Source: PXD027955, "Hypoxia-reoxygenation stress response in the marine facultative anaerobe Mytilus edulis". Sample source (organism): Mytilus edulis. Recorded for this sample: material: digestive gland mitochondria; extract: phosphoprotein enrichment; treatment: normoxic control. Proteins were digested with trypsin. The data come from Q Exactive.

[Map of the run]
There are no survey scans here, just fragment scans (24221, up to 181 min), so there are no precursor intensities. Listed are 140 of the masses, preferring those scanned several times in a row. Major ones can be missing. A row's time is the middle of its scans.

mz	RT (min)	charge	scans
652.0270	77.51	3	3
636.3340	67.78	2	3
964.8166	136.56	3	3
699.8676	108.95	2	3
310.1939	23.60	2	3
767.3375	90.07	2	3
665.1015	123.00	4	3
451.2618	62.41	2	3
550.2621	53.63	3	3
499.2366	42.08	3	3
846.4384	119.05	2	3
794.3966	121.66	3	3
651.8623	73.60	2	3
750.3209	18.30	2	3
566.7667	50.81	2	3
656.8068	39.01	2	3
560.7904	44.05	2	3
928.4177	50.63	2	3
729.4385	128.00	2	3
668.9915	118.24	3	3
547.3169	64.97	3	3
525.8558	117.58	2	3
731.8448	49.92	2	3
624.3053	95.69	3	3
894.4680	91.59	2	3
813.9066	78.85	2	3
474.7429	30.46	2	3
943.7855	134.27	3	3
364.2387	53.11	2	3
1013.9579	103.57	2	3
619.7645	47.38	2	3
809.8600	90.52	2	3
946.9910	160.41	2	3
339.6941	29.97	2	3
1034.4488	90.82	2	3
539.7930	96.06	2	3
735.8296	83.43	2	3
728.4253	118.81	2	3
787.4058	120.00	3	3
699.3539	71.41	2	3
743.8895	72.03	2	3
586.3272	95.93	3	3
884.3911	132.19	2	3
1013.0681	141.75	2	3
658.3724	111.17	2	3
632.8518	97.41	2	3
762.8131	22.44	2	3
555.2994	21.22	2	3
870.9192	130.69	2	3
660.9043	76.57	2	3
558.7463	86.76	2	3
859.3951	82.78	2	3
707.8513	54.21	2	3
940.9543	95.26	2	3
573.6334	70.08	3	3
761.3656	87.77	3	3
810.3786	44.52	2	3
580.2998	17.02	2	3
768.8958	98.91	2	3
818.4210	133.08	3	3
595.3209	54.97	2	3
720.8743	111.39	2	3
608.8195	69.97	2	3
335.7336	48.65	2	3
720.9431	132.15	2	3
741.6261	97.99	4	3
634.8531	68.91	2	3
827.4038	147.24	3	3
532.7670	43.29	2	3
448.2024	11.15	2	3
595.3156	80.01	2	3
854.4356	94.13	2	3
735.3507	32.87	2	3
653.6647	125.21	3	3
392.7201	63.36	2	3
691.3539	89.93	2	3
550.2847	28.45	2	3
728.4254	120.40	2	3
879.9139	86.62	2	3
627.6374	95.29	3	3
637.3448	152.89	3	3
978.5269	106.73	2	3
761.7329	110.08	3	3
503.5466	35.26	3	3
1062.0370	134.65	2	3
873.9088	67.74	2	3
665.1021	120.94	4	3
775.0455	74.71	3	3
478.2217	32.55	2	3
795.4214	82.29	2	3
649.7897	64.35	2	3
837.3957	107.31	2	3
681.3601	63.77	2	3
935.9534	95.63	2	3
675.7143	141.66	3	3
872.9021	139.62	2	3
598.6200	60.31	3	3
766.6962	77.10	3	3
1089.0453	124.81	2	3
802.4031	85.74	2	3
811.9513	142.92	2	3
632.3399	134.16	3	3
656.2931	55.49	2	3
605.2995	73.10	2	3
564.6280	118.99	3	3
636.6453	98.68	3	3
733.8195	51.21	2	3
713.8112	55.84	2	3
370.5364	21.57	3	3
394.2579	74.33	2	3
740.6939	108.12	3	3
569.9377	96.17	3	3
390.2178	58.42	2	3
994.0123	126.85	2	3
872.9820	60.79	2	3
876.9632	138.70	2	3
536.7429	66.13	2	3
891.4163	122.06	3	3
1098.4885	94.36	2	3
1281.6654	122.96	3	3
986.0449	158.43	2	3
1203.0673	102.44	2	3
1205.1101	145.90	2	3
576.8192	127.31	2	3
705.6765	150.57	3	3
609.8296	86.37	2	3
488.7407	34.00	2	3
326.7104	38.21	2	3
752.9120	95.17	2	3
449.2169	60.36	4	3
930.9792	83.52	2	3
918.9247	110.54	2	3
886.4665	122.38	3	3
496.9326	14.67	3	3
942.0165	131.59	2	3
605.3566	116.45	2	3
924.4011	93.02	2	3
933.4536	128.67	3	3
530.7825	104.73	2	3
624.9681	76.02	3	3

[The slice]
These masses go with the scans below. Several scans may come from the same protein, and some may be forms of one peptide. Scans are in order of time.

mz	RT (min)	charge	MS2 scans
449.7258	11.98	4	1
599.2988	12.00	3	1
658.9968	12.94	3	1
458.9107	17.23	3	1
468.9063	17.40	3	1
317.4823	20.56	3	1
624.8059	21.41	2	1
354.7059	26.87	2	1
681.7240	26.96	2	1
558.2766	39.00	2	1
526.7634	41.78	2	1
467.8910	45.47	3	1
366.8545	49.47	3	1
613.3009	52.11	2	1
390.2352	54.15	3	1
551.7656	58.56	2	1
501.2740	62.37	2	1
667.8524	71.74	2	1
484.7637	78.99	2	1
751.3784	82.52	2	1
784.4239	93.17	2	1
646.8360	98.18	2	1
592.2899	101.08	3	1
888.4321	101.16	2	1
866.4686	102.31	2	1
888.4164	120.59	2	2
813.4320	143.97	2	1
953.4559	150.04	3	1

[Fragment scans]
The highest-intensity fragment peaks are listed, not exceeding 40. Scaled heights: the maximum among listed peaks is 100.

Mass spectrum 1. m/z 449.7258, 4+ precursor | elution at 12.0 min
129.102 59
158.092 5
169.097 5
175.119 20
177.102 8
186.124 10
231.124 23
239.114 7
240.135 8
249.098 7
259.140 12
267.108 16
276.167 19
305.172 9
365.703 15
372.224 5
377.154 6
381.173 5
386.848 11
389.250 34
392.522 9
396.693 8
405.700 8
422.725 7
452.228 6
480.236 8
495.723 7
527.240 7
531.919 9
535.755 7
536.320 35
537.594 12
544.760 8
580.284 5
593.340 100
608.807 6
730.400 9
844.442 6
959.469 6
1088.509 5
ID: GKHEQKEDNHGFITR (confidence 0.99)
What each peak is:
158.092  y_1-NH3
169.097  b_2-NH3
175.119  y_1
186.124  b_2
239.114  internal HE-CO
249.098  internal HE-H2O
259.140  y_2-NH3
267.108  internal HE
276.167  y_2
305.172  b_3-H2O
365.703  y_6++
372.224  y_3-NH3
389.250  y_3
422.725  y_7++
452.228  b_4
480.236  y_8++
535.755  y_9-H2O++
536.320  y_4
537.594  y_13+++
544.760  y_9++
580.284  b_5
593.340  y_5
608.807  y_10++
730.400  y_6
844.442  y_7
959.469  y_8
1088.509  y_9

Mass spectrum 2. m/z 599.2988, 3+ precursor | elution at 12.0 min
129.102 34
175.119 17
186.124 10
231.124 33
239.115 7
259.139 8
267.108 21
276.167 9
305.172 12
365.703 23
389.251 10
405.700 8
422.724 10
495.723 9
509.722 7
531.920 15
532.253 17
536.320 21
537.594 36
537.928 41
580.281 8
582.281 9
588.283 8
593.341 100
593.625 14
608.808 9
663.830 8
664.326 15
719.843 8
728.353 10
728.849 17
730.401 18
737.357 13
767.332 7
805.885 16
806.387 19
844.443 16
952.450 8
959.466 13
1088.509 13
The same neutral mass as scan 1, in a different charge state and at about the same time. Recurring here: scan 1's y_6, y_6++, y_7, y_7++, y_8, y_9, y_10++ and y_13+++.
ID: GKHEQKEDNHGFITR (confidence 0.99)
What each peak is:
175.119  y_1
186.124  b_2
239.115  internal HE-CO
259.139  y_2-NH3
267.108  internal HE
276.167  y_2
305.172  b_3-H2O
365.703  y_6++
389.251  y_3
422.724  y_7++
536.320  y_4
537.594  y_13+++
537.928  y_13+++ 13C
580.281  b_5
593.341  y_5
593.625  precursor-NH3+++
608.808  y_10++
663.830  y_11-H2O++
664.326  y_11-NH3++
728.353  y_12-H2O++
728.849  y_12-NH3++
730.401  y_6
737.357  y_12++
805.885  y_13++
806.387  y_13++ 13C
844.443  y_7
952.450  b_8
959.466  y_8
1088.509  y_9

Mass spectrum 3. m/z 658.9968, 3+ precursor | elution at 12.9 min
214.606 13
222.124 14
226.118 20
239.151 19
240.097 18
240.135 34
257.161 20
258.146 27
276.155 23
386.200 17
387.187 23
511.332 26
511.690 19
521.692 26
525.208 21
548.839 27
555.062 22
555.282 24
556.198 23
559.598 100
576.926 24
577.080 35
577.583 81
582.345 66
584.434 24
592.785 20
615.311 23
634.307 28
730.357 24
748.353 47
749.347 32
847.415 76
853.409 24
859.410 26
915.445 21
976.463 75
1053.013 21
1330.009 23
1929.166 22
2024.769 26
ID: KQIEQENKEVNTEQEK at M+1 (confidence 0.90)
What each peak is:
239.151  b_2-H2O
240.135  b_2-NH3
257.161  b_2
258.146  y_2-H2O
276.155  y_2
386.200  y_3-H2O
387.187  y_3-NH3
555.282  b_9-H2O++
634.307  y_5
748.353  y_6
847.415  y_7
853.409  b_7-NH3
859.410  y_14++
976.463  y_8

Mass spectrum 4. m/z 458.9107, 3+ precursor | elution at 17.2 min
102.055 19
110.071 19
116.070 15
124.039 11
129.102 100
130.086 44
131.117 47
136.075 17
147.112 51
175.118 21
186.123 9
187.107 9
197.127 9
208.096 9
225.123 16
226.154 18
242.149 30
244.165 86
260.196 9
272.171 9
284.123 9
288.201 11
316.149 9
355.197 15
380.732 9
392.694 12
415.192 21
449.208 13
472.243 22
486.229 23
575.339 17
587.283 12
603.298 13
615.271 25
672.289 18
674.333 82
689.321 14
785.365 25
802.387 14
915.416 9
ID: REEAEGKDVTLK (confidence 0.99)
What each peak is:
102.055  imm(E)
129.102  y_1-H2O
130.086  y_1-NH3
147.112  y_1
260.196  y_2
316.149  internal DVT
380.732  y_7++
415.192  b_3
449.208  b_8-H2O++
486.229  b_4
575.339  y_5
615.271  b_5
672.289  b_6
915.416  b_8

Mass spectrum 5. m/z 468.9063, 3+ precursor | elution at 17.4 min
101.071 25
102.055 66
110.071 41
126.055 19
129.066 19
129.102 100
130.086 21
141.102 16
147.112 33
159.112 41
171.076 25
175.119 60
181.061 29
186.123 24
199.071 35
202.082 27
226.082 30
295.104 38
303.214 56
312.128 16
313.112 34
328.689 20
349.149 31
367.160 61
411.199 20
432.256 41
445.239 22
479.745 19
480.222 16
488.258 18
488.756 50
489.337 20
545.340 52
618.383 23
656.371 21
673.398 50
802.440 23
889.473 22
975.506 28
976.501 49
ID: QSNVSSEQIEKR (confidence 0.99)
What each peak is:
101.071  a_1
102.055  imm(E)
175.119  y_1
199.071  b_2-NH3
202.082  internal SN
303.214  y_2
312.128  b_3-H2O
313.112  b_3-NH3
328.689  y_5-NH3++
411.199  b_4-H2O
432.256  y_3
445.239  y_7++
488.756  y_8++
545.340  y_4
656.371  y_5-NH3
673.398  y_5
802.440  y_6
889.473  y_7
976.501  y_8

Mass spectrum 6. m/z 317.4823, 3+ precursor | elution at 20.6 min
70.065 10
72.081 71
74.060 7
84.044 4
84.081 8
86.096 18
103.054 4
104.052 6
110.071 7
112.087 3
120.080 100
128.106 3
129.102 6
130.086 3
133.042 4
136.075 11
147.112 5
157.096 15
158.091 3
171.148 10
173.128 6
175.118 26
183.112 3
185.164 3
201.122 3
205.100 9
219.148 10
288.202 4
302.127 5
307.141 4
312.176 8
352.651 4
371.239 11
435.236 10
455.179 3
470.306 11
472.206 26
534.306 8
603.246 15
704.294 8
ID: FVTMC[Carbamidomethyl]HR (confidence 0.99)
What each peak is:
72.081  imm(V)
74.060  imm(T)
104.052  imm(M)
110.071  imm(H)
112.087  imm(R-NH3)
120.080  imm(F)
133.042  imm(C(cam))
158.091  y_1-NH3
173.128  internal VT-CO
175.118  y_1
183.112  internal VT-H2O
201.122  internal VT
219.148  a_2
302.127  y_4++
312.176  y_2
352.651  y_5++
455.179  y_3-NH3
472.206  y_3
603.246  y_4
704.294  y_5

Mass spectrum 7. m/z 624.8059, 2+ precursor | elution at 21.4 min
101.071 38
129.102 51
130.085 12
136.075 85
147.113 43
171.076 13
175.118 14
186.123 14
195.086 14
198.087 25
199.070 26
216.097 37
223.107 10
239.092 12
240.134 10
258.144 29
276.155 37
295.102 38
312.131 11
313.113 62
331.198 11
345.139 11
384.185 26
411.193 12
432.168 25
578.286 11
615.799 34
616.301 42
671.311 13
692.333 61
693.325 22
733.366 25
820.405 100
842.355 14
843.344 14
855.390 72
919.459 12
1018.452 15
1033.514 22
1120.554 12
Against scan 5, this peptide measures about 156.10 Da lighter. Moved by the same mass: scan 5's y_2 to 147.113 (y_1 here), y_3 to 276.155 (y_2 here), y_7 to 733.366 (y_6 here), y_8 to 820.405 (y_7 here).
ID: QSNVSSEQIEK (confidence 0.99)
What each peak is:
101.071  a_1
129.102  y_1-H2O
130.085  y_1-NH3
147.113  y_1
198.087  b_2-H2O
199.070  b_2-NH3
216.097  b_2
258.144  y_2-H2O
276.155  y_2
312.131  b_3-H2O
313.113  b_3-NH3
345.139  internal SEQ
411.193  b_4-H2O
432.168  internal SSEQ
615.799  precursor-H2O++
616.301  precursor-H2O++ 13C
733.366  y_6
820.405  y_7
842.355  b_8-H2O
843.344  b_8-NH3
1033.514  y_9
1120.554  y_10

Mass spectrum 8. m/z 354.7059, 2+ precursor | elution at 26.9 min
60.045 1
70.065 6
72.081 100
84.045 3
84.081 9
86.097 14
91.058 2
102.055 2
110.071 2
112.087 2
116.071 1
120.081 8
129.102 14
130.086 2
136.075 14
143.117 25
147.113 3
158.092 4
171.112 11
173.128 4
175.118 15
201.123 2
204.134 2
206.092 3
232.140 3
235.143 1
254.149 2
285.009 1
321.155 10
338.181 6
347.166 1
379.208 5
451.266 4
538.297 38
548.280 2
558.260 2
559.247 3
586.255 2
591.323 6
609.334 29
ID: unassigned

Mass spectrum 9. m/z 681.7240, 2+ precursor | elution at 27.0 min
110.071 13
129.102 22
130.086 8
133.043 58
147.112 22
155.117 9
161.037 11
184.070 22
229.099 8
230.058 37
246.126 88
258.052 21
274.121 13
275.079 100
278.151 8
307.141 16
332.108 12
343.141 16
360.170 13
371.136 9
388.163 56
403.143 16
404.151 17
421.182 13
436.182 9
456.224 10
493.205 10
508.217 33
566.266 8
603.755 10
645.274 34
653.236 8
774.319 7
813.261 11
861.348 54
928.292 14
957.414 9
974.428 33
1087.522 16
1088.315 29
ID: not identified

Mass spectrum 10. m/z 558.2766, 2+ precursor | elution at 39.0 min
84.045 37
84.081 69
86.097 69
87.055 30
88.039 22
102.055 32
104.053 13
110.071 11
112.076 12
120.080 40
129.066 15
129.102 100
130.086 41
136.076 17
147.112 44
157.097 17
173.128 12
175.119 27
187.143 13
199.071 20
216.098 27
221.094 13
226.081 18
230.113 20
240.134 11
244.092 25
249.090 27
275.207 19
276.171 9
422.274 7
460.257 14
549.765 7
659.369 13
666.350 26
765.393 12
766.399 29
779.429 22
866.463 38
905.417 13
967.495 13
ID: M[Oxidation]TSLDEFKK at M+1 (confidence 0.99)
What each peak is:
84.045  imm(E-H2O)
84.081  imm(K-NH3)
86.097  imm(L/I)
88.039  imm(D)
102.055  imm(E)
104.053  imm(M)
120.080  imm(F)
129.102  y_1-H2O
130.086  y_1-NH3
147.112  y_1
221.094  a_2
249.090  b_2
275.207  y_2
422.274  y_3
666.350  y_5
779.429  y_6
866.463  y_7
967.495  y_8

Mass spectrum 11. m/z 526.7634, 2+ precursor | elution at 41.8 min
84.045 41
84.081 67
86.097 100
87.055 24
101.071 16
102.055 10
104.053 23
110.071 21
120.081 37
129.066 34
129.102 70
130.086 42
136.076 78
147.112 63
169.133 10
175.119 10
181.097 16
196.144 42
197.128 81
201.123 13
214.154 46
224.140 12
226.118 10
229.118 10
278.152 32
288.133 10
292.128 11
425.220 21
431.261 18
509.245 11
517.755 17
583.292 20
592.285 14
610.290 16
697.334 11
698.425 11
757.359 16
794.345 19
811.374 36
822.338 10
ID: QINNGTFMK (confidence 0.99)
What each peak is:
84.045  imm(Q-NH3)
84.081  imm(K-NH3)
86.097  imm(L/I)
87.055  imm(N)
101.071  a_1
104.053  imm(M)
120.081  imm(F)
129.102  y_1-H2O
130.086  y_1-NH3
147.112  y_1
214.154  a_2
224.140  b_2-H2O
278.152  y_2
425.220  y_3
509.245  b_5-H2O
517.755  precursor-H2O++
583.292  y_5
610.290  b_6-H2O
697.334  y_6
757.359  b_7-H2O
794.345  y_7-NH3
811.374  y_7

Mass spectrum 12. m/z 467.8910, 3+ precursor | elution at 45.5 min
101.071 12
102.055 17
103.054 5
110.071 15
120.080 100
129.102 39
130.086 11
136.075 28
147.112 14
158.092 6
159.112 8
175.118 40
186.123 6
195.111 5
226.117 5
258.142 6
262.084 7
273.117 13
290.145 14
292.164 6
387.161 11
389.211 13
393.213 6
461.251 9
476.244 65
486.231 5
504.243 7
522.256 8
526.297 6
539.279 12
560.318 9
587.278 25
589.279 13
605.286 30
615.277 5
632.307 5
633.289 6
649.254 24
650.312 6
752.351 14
ID: KYTEQFESVDR (confidence 0.99)
What each peak is:
101.071  imm(Q)
102.055  imm(E)
120.080  imm(F)
136.075  imm(Y)
158.092  y_1-NH3
175.118  y_1
195.111  y_3++
273.117  y_2-NH3
290.145  y_2
292.164  b_2
389.211  y_3
393.213  b_3
476.244  y_4
504.243  b_4-H2O
522.256  b_4
587.278  y_5-H2O
605.286  y_5
632.307  b_5-H2O
633.289  b_5-NH3
650.312  b_5
752.351  y_6

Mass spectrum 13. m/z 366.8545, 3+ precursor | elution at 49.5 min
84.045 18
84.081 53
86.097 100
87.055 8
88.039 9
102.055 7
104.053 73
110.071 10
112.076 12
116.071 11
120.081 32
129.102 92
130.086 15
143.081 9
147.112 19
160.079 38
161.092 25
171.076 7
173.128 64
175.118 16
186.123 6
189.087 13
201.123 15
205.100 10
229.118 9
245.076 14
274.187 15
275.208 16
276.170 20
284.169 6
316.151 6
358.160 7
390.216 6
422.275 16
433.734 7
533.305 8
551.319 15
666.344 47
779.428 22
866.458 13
ID: MTSLDEFKK (confidence 0.99)
What each peak is:
84.045  imm(E-H2O)
84.081  imm(K-NH3)
86.097  imm(L/I)
88.039  imm(D)
102.055  imm(E)
104.053  imm(M)
120.081  imm(F)
129.102  y_1-H2O
130.086  y_1-NH3
147.112  y_1
161.092  internal TS-CO
171.076  internal TS-H2O
173.128  internal SL-CO
189.087  internal TS
201.123  internal SL
205.100  a_2
229.118  internal LD
245.076  internal DE
275.208  y_2
276.170  internal FK
316.151  internal SLD
358.160  internal LDE
390.216  y_6++
422.275  y_3
433.734  y_7++
533.305  y_4-H2O
551.319  y_4
666.344  y_5
779.428  y_6
866.458  y_7

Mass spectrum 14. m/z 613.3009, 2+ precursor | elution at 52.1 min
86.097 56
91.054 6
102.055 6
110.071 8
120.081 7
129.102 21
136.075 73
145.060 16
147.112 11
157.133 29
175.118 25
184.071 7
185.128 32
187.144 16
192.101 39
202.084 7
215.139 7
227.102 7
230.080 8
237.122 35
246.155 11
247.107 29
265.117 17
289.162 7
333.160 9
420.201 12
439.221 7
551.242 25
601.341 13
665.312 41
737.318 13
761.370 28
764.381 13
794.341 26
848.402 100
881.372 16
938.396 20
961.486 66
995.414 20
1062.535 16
ID: YTLSC[Carbamidomethyl]NQIAR (confidence 0.99)
What each peak is:
86.097  imm(L/I)
136.075  imm(Y)
157.133  internal IA-CO
175.118  y_1
185.128  internal IA
187.144  internal TL-CO
215.139  internal TL
237.122  a_2
246.155  y_2
247.107  b_2-H2O
265.117  b_2
601.341  y_5
761.370  y_6
848.402  y_7
961.486  y_8
1062.535  y_9

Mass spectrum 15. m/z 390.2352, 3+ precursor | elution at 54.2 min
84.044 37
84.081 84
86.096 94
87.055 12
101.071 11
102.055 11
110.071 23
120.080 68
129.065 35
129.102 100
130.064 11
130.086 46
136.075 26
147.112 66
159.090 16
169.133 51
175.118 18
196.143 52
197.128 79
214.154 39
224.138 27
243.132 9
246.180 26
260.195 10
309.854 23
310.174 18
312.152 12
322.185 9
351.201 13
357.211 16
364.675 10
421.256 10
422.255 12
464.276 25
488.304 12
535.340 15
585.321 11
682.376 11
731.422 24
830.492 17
ID: QIPVDKLEVK (confidence 0.99)
What each peak is:
84.044  imm(E-H2O)
84.081  imm(K-NH3)
86.096  imm(L/I)
101.071  a_1
102.055  imm(E)
129.102  y_1-H2O
130.086  y_1-NH3
147.112  y_1
214.154  a_2
224.138  b_2-H2O
246.180  y_2
309.854  y_8+++
312.152  internal PVD
357.211  y_3-H2O
464.276  y_8++
488.304  y_4
682.376  internal PVDKLE
731.422  y_6
830.492  y_7

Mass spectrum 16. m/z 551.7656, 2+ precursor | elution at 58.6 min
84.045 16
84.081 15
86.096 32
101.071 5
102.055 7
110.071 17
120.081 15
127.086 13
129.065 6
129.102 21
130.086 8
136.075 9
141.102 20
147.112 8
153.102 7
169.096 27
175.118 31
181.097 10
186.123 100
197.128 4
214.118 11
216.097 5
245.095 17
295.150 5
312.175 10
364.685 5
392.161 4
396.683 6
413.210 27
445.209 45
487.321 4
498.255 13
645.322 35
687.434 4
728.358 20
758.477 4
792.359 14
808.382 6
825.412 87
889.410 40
ID: NVPM[Oxidation]FWHR (confidence 0.99)
What each peak is:
110.071  imm(H)
120.081  imm(F)
175.118  y_1
186.123  a_2
197.128  internal VP
214.118  b_2
245.095  internal PM[Oxidation]
295.150  y_2-NH3
312.175  y_2
364.685  y_5-CH4SO++
392.161  internal PM[Oxidation]F
396.683  y_5++
413.210  y_6-CH4SO++
445.209  y_6++
498.255  y_3
645.322  y_4
728.358  y_5-CH4SO
792.359  y_5
825.412  y_6-CH4SO
889.410  y_6

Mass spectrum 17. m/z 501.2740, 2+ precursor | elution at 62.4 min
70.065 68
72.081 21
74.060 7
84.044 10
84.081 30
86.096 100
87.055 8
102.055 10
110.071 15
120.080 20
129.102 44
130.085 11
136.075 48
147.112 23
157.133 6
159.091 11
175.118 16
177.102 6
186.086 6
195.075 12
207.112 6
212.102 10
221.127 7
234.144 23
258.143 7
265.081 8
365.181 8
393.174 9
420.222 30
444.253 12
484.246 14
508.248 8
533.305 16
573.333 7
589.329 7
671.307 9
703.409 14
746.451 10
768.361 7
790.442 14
ID: NPSGIIWSK (confidence 0.99)
What each peak is:
70.065  imm(P)
84.081  imm(K-NH3)
86.096  imm(L/I)
87.055  a_1
129.102  y_1-H2O
130.085  y_1-NH3
147.112  y_1
159.091  imm(W)
195.075  b_2-NH3
212.102  b_2
234.144  y_2
258.143  internal SGI
420.222  y_3
444.253  y_8++
533.305  y_4
703.409  y_6
790.442  y_7

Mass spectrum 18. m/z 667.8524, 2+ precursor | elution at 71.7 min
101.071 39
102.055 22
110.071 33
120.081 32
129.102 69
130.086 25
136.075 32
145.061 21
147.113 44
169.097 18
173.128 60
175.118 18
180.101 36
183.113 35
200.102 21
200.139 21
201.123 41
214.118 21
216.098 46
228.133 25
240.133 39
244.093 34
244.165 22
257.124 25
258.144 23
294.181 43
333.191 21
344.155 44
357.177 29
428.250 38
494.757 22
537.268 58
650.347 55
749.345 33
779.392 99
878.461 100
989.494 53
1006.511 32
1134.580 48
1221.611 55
ID: ISGAQVEINEFK (confidence 0.99)
What each peak is:
101.071  imm(Q)
102.055  imm(E)
120.081  imm(F)
129.102  y_1-H2O
130.086  y_1-NH3
145.061  internal SG
147.113  y_1
173.128  a_2
183.113  b_2-H2O
200.102  internal AQ
200.139  internal QV-CO
201.123  b_2
216.098  internal SGA
228.133  internal QV
240.133  b_3-H2O
244.093  internal NE
257.124  internal GAQ
258.144  b_3
294.181  y_2
344.155  internal SGAQ
357.177  internal QVE
494.757  y_8-H2O++
537.268  y_4
650.347  y_5
779.392  y_6
878.461  y_7
989.494  y_8-NH3
1006.511  y_8
1134.580  y_10
1221.611  y_11

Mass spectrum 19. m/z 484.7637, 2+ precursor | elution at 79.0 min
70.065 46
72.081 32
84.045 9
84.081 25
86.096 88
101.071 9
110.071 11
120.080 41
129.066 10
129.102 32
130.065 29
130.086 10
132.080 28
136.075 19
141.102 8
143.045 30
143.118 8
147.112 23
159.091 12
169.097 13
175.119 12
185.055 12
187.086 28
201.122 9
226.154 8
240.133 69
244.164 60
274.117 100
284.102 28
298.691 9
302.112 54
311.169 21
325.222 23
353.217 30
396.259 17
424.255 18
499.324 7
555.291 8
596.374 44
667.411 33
ID: DWAPAALPK (confidence 0.99)
What each peak is:
70.065  imm(P)
84.081  imm(K-NH3)
86.096  imm(L/I)
129.102  y_1-H2O
130.086  y_1-NH3
141.102  internal AP-CO
147.112  y_1
159.091  imm(W)
169.097  internal AP
226.154  y_2-H2O
240.133  internal APA
244.164  y_2
274.117  a_2
284.102  b_2-H2O
298.691  y_6++
302.112  b_2
311.169  internal APAA
353.217  internal PAAL
499.324  y_5
596.374  y_6
667.411  y_7

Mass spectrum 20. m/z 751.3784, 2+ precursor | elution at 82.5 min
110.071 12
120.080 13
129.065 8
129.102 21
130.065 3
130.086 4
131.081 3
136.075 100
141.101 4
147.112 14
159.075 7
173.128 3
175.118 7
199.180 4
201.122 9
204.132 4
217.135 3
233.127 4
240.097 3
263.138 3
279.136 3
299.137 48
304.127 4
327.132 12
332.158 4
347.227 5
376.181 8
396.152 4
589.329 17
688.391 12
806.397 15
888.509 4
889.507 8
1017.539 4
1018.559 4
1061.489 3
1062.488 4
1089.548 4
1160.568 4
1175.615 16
ID: YYSAESIVNQSLK (confidence 0.99)
What each peak is:
129.102  y_1-H2O
130.086  y_1-NH3
131.081  internal SA-CO
136.075  imm(Y)
147.112  y_1
159.075  internal SA
173.128  internal SI-CO
201.122  internal SI
299.137  a_2
327.132  b_2
347.227  y_3
396.152  b_3-H2O
589.329  y_5
688.391  y_6
888.509  y_8
1017.539  y_9
1175.615  y_11

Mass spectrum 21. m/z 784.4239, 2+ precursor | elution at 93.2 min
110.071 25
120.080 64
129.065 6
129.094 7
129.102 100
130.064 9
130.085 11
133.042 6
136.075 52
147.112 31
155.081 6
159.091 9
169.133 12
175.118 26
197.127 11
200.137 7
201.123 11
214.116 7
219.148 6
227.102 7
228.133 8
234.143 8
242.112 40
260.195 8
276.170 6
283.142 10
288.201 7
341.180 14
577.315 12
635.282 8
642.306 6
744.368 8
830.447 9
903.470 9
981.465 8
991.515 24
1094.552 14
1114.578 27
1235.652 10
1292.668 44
ID: FKGPFTDVVTSELK (confidence 0.90)
What each peak is:
120.080  imm(F)
129.102  y_1-H2O
130.085  y_1-NH3
147.112  y_1
260.195  y_2
276.170  b_2
577.315  b_5
991.515  b_9
1235.652  y_11
1292.668  y_12

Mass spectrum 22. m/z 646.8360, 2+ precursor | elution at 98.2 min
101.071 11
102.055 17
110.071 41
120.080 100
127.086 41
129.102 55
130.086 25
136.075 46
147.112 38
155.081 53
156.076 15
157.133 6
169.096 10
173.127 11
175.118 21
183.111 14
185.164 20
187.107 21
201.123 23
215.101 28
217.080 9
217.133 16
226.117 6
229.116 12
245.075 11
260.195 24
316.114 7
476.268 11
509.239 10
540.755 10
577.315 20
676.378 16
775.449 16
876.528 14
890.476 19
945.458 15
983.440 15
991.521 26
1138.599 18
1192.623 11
ID: GPFTDVVTSELK (confidence 0.90)
What each peak is:
102.055  imm(E)
120.080  imm(F)
127.086  a_2
129.102  y_1-H2O
130.086  y_1-NH3
147.112  y_1
155.081  b_2
173.127  internal VT-CO
183.111  internal VT-H2O
187.107  internal DV-CO
201.123  internal VT
215.101  internal DV
217.080  internal TD
260.195  y_2
476.268  y_4
577.315  y_5
676.378  y_6
775.449  y_7
890.476  y_8
991.521  y_9
1138.599  y_10

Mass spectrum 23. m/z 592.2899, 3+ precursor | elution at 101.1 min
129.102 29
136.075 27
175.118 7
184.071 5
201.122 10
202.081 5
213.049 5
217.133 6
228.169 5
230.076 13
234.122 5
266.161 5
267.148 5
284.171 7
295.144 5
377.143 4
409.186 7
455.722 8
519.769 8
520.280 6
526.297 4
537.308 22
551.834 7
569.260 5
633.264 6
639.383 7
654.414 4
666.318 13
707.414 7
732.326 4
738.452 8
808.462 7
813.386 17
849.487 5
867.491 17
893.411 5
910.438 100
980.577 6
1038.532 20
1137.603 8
ID: NDNFFVKPFESQFR (confidence 0.99)
What each peak is:
175.118  y_1
202.081  a_2
213.049  b_2-NH3
228.169  internal VK
230.076  b_2
267.148  internal FF-CO
295.144  internal FF
377.143  internal DNF
409.186  internal NFF
455.722  y_7++
519.769  y_8++
666.318  y_5
813.386  y_6
893.411  y_7-NH3
910.438  y_7
1038.532  y_8
1137.603  y_9

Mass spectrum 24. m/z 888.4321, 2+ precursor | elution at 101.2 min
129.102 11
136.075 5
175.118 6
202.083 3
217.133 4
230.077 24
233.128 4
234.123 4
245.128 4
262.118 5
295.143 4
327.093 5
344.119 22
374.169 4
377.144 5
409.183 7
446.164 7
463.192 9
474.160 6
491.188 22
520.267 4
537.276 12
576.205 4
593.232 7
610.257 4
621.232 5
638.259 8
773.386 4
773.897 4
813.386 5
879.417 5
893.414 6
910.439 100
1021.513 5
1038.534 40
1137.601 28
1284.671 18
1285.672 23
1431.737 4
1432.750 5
ID: NDNFFVKPFESQFR at M+1 (confidence 0.99)
What each peak is:
175.118  y_1
202.083  a_2
217.133  internal PF-CO
230.077  b_2
234.123  internal NF-CO
245.128  internal PF
262.118  internal NF
295.143  internal FF
327.093  b_3-NH3
344.119  b_3
374.169  internal PFE
377.144  internal DNF
409.183  internal NFF
463.192  a_4
474.160  b_4-NH3
491.188  b_4
537.276  y_4
610.257  a_5
621.232  b_5-NH3
638.259  b_5
813.386  y_6
879.417  precursor-NH3++
893.414  y_7-NH3
910.439  y_7
1021.513  y_8-NH3
1038.534  y_8
1137.601  y_9
1284.671  y_10
1285.672  y_10 13C
1431.737  y_11
1432.750  y_11 13C

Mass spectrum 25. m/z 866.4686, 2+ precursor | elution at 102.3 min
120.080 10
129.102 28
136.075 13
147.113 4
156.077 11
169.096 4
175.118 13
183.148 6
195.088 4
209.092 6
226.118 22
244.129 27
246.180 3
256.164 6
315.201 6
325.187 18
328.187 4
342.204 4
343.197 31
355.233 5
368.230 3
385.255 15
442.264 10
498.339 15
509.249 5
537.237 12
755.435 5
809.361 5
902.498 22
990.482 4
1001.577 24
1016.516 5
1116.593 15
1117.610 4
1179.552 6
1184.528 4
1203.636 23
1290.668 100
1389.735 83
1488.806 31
ID: DKVVSSDVFQELPLR (confidence 0.99)
What each peak is:
120.080  imm(F)
175.118  y_1
226.118  b_2-H2O
244.129  b_2
315.201  a_3
325.187  b_3-H2O
343.197  b_3
368.230  y_3-NH3
385.255  y_3
442.264  b_4
498.339  y_4
755.435  y_6
1001.577  y_8
1116.593  y_9
1203.636  y_10
1290.668  y_11
1389.735  y_12
1488.806  y_13

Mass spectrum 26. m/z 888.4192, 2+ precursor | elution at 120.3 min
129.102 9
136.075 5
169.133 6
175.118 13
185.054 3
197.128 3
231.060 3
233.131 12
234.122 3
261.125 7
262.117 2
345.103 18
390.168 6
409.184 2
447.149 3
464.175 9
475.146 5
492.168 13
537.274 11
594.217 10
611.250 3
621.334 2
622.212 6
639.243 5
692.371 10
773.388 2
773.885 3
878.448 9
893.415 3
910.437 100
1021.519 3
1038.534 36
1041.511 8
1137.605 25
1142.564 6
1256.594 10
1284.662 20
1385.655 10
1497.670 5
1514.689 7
Compared with scan 23, the neutral mass is about 0.98 Da heavier. The peaks in common include that scan's y_1, y_7, y_8 and y_9.
ID: N[Deamidated]DNFFVKPFESQFR (confidence 0.90); or NDN[Deamidated]FFVKPFESQFR (confidence 0.05)
Too few site-determining ions to place the modification firmly.
What each peak is (first sequence):
175.118  y_1
231.060  b_2
234.122  internal NF-CO
262.117  internal NF
345.103  b_3
409.184  internal NFF
464.175  a_4
475.146  b_4-NH3
492.168  b_4
537.274  y_4
622.212  b_5-NH3
639.243  b_5
773.388  y_12++
773.885  y_12++ 13C
893.415  y_7-NH3
910.437  y_7
1021.519  y_8-NH3
1038.534  y_8
1137.605  y_9
1284.662  y_10

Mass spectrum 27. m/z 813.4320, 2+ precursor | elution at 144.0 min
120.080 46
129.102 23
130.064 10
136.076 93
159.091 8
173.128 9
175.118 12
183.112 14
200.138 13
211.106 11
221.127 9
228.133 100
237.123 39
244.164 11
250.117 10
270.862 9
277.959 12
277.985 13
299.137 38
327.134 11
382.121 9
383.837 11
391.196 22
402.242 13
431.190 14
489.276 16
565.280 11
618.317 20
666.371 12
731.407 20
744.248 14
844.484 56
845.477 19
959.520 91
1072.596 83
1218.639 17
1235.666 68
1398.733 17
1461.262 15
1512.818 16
ID: LNYYLDLLESLRN (confidence 0.99)
What each peak is:
136.076  imm(Y)
200.138  a_2
211.106  b_2-NH3
228.133  b_2
299.137  internal YY-CO
327.134  internal YY
391.196  b_3
402.242  y_3
489.276  y_4
618.317  y_5
731.407  y_6
844.484  y_7
959.520  y_8
1072.596  y_9
1218.639  y_10-NH3
1235.666  y_10
1398.733  y_11

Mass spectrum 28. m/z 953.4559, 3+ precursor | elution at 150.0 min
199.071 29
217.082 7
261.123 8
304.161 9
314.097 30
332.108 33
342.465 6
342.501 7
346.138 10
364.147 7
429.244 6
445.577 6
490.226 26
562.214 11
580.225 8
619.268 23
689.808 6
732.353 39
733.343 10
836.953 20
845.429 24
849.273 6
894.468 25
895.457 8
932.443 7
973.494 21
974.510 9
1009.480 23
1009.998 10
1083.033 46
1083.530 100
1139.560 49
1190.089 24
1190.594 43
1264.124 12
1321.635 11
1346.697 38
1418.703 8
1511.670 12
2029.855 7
ID: unknown

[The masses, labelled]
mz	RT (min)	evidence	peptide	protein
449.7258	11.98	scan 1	GKHEQKEDNHGFITR	CRYAB (A0A8S3VBZ7)
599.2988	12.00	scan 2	GKHEQKEDNHGFITR	CRYAB (A0A8S3VBZ7)
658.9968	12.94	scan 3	KQIEQENKEVNTEQEK at M+1	CRYAB (A0A8S3VBZ7)
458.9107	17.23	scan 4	REEAEGKDVTLK	Methenyltetrahydrofolate synthase domain-containing protein (A0A8S3SCC6)
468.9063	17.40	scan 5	QSNVSSEQIEKR	Eukaryotic translation initiation factor 3 subunit B (A0A8S3RQG0)
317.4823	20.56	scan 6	FVTMC[Carbamidomethyl]HR	Programmed cell death protein 4 (A0A8S3T5C1)
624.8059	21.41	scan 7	QSNVSSEQIEK	Eukaryotic translation initiation factor 3 subunit B (A0A8S3RQG0)
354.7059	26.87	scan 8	not assigned	-
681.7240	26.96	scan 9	not assigned	-
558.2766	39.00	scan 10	M[Oxidation]TSLDEFKK at M+1	Methenyltetrahydrofolate synthase domain-containing protein (A0A8S3SCC6)
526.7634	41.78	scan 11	QINNGTFMK	Large ribosomal subunit protein uL30 (A0A8S3TYC4)
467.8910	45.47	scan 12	KYTEQFESVDR	Eukaryotic translation initiation factor 3 subunit B (A0A8S3RQG0)
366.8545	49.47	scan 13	MTSLDEFKK	Methenyltetrahydrofolate synthase domain-containing protein (A0A8S3SCC6)
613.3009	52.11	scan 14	YTLSC[Carbamidomethyl]NQIAR	SRGAP (A0A8S3SLG4)
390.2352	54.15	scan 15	QIPVDKLEVK	Eukaryotic translation initiation factor 3 subunit B (A0A8S3RQG0)
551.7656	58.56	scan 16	NVPM[Oxidation]FWHR	CRYAB (A0A8S3VBZ7)
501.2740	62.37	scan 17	NPSGIIWSK	Methenyltetrahydrofolate synthase domain-containing protein (A0A8S3SCC6)
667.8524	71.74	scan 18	ISGAQVEINEFK	SRGAP (A0A8S3SLG4)
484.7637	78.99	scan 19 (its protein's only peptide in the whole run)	DWAPAALPK	NDUFB8 (A0A8S3USR0) (rests on one peptide)
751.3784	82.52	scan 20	YYSAESIVNQSLK	Carboxylic ester hydrolase (A0A8S3SUS3)
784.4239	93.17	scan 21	FKGPFTDVVTSELK	VAPA (A0A8S3PYA0)
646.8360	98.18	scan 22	GPFTDVVTSELK	VAPA (A0A8S3PYA0)
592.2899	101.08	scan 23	NDNFFVKPFESQFR	CRYAB (A0A8S3VBZ7)
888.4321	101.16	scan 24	NDNFFVKPFESQFR at M+1	CRYAB (A0A8S3VBZ7)
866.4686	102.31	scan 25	DKVVSSDVFQELPLR	Programmed cell death protein 4 (A0A8S3T5C1)
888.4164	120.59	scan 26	N[Deamidated]DNFFVKPFESQFR (site uncertain)	CRYAB (A0A8S3VBZ7)
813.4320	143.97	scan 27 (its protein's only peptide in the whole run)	LNYYLDLLESLRN	GPAT/DHAPAT C-terminal domain-containing protein (A0A8S3U0F5) (rests on one peptide)
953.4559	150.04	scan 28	not assigned	-

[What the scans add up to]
- Scans 1, 2, 3, 16, 23, 24 and 26: 4 peptides of CRYAB (MEDL_63267, A0A8S3VBZ7). These scans cover residues 26-33, 42-55, 126-140 and 189-204 of its 208 residues.
- Scans 4, 10, 13 and 17: 3 peptides of Methenyltetrahydrofolate synthase domain-containing protein (MEDL_30568, A0A8S3SCC6). These scans cover residues 59-67, 228-236 and 254-265 of its 542 residues.
- Scans 5, 7, 12 and 15: 4 peptides of Eukaryotic translation initiation factor 3 subunit B (MEDL_25390, A0A8S3RQG0). These scans cover residues 443-452, 615-625 and 628-639 of its 699 residues.
- Scans 6 and 25: 2 peptides of Programmed cell death protein 4 (MEDL_41534, A0A8S3T5C1). These scans cover residues 464-485 of its 524 residues.
- Scans 14 and 18: 2 peptides of SRGAP (MEDL_34433, A0A8S3SLG4). These scans cover residues 32-41 and 128-139 of its 744 residues.
- Scans 21 and 22: 2 peptides of VAPA (MEDL_3446, A0A8S3PYA0). These scans cover residues 16-29 of its 220 residues.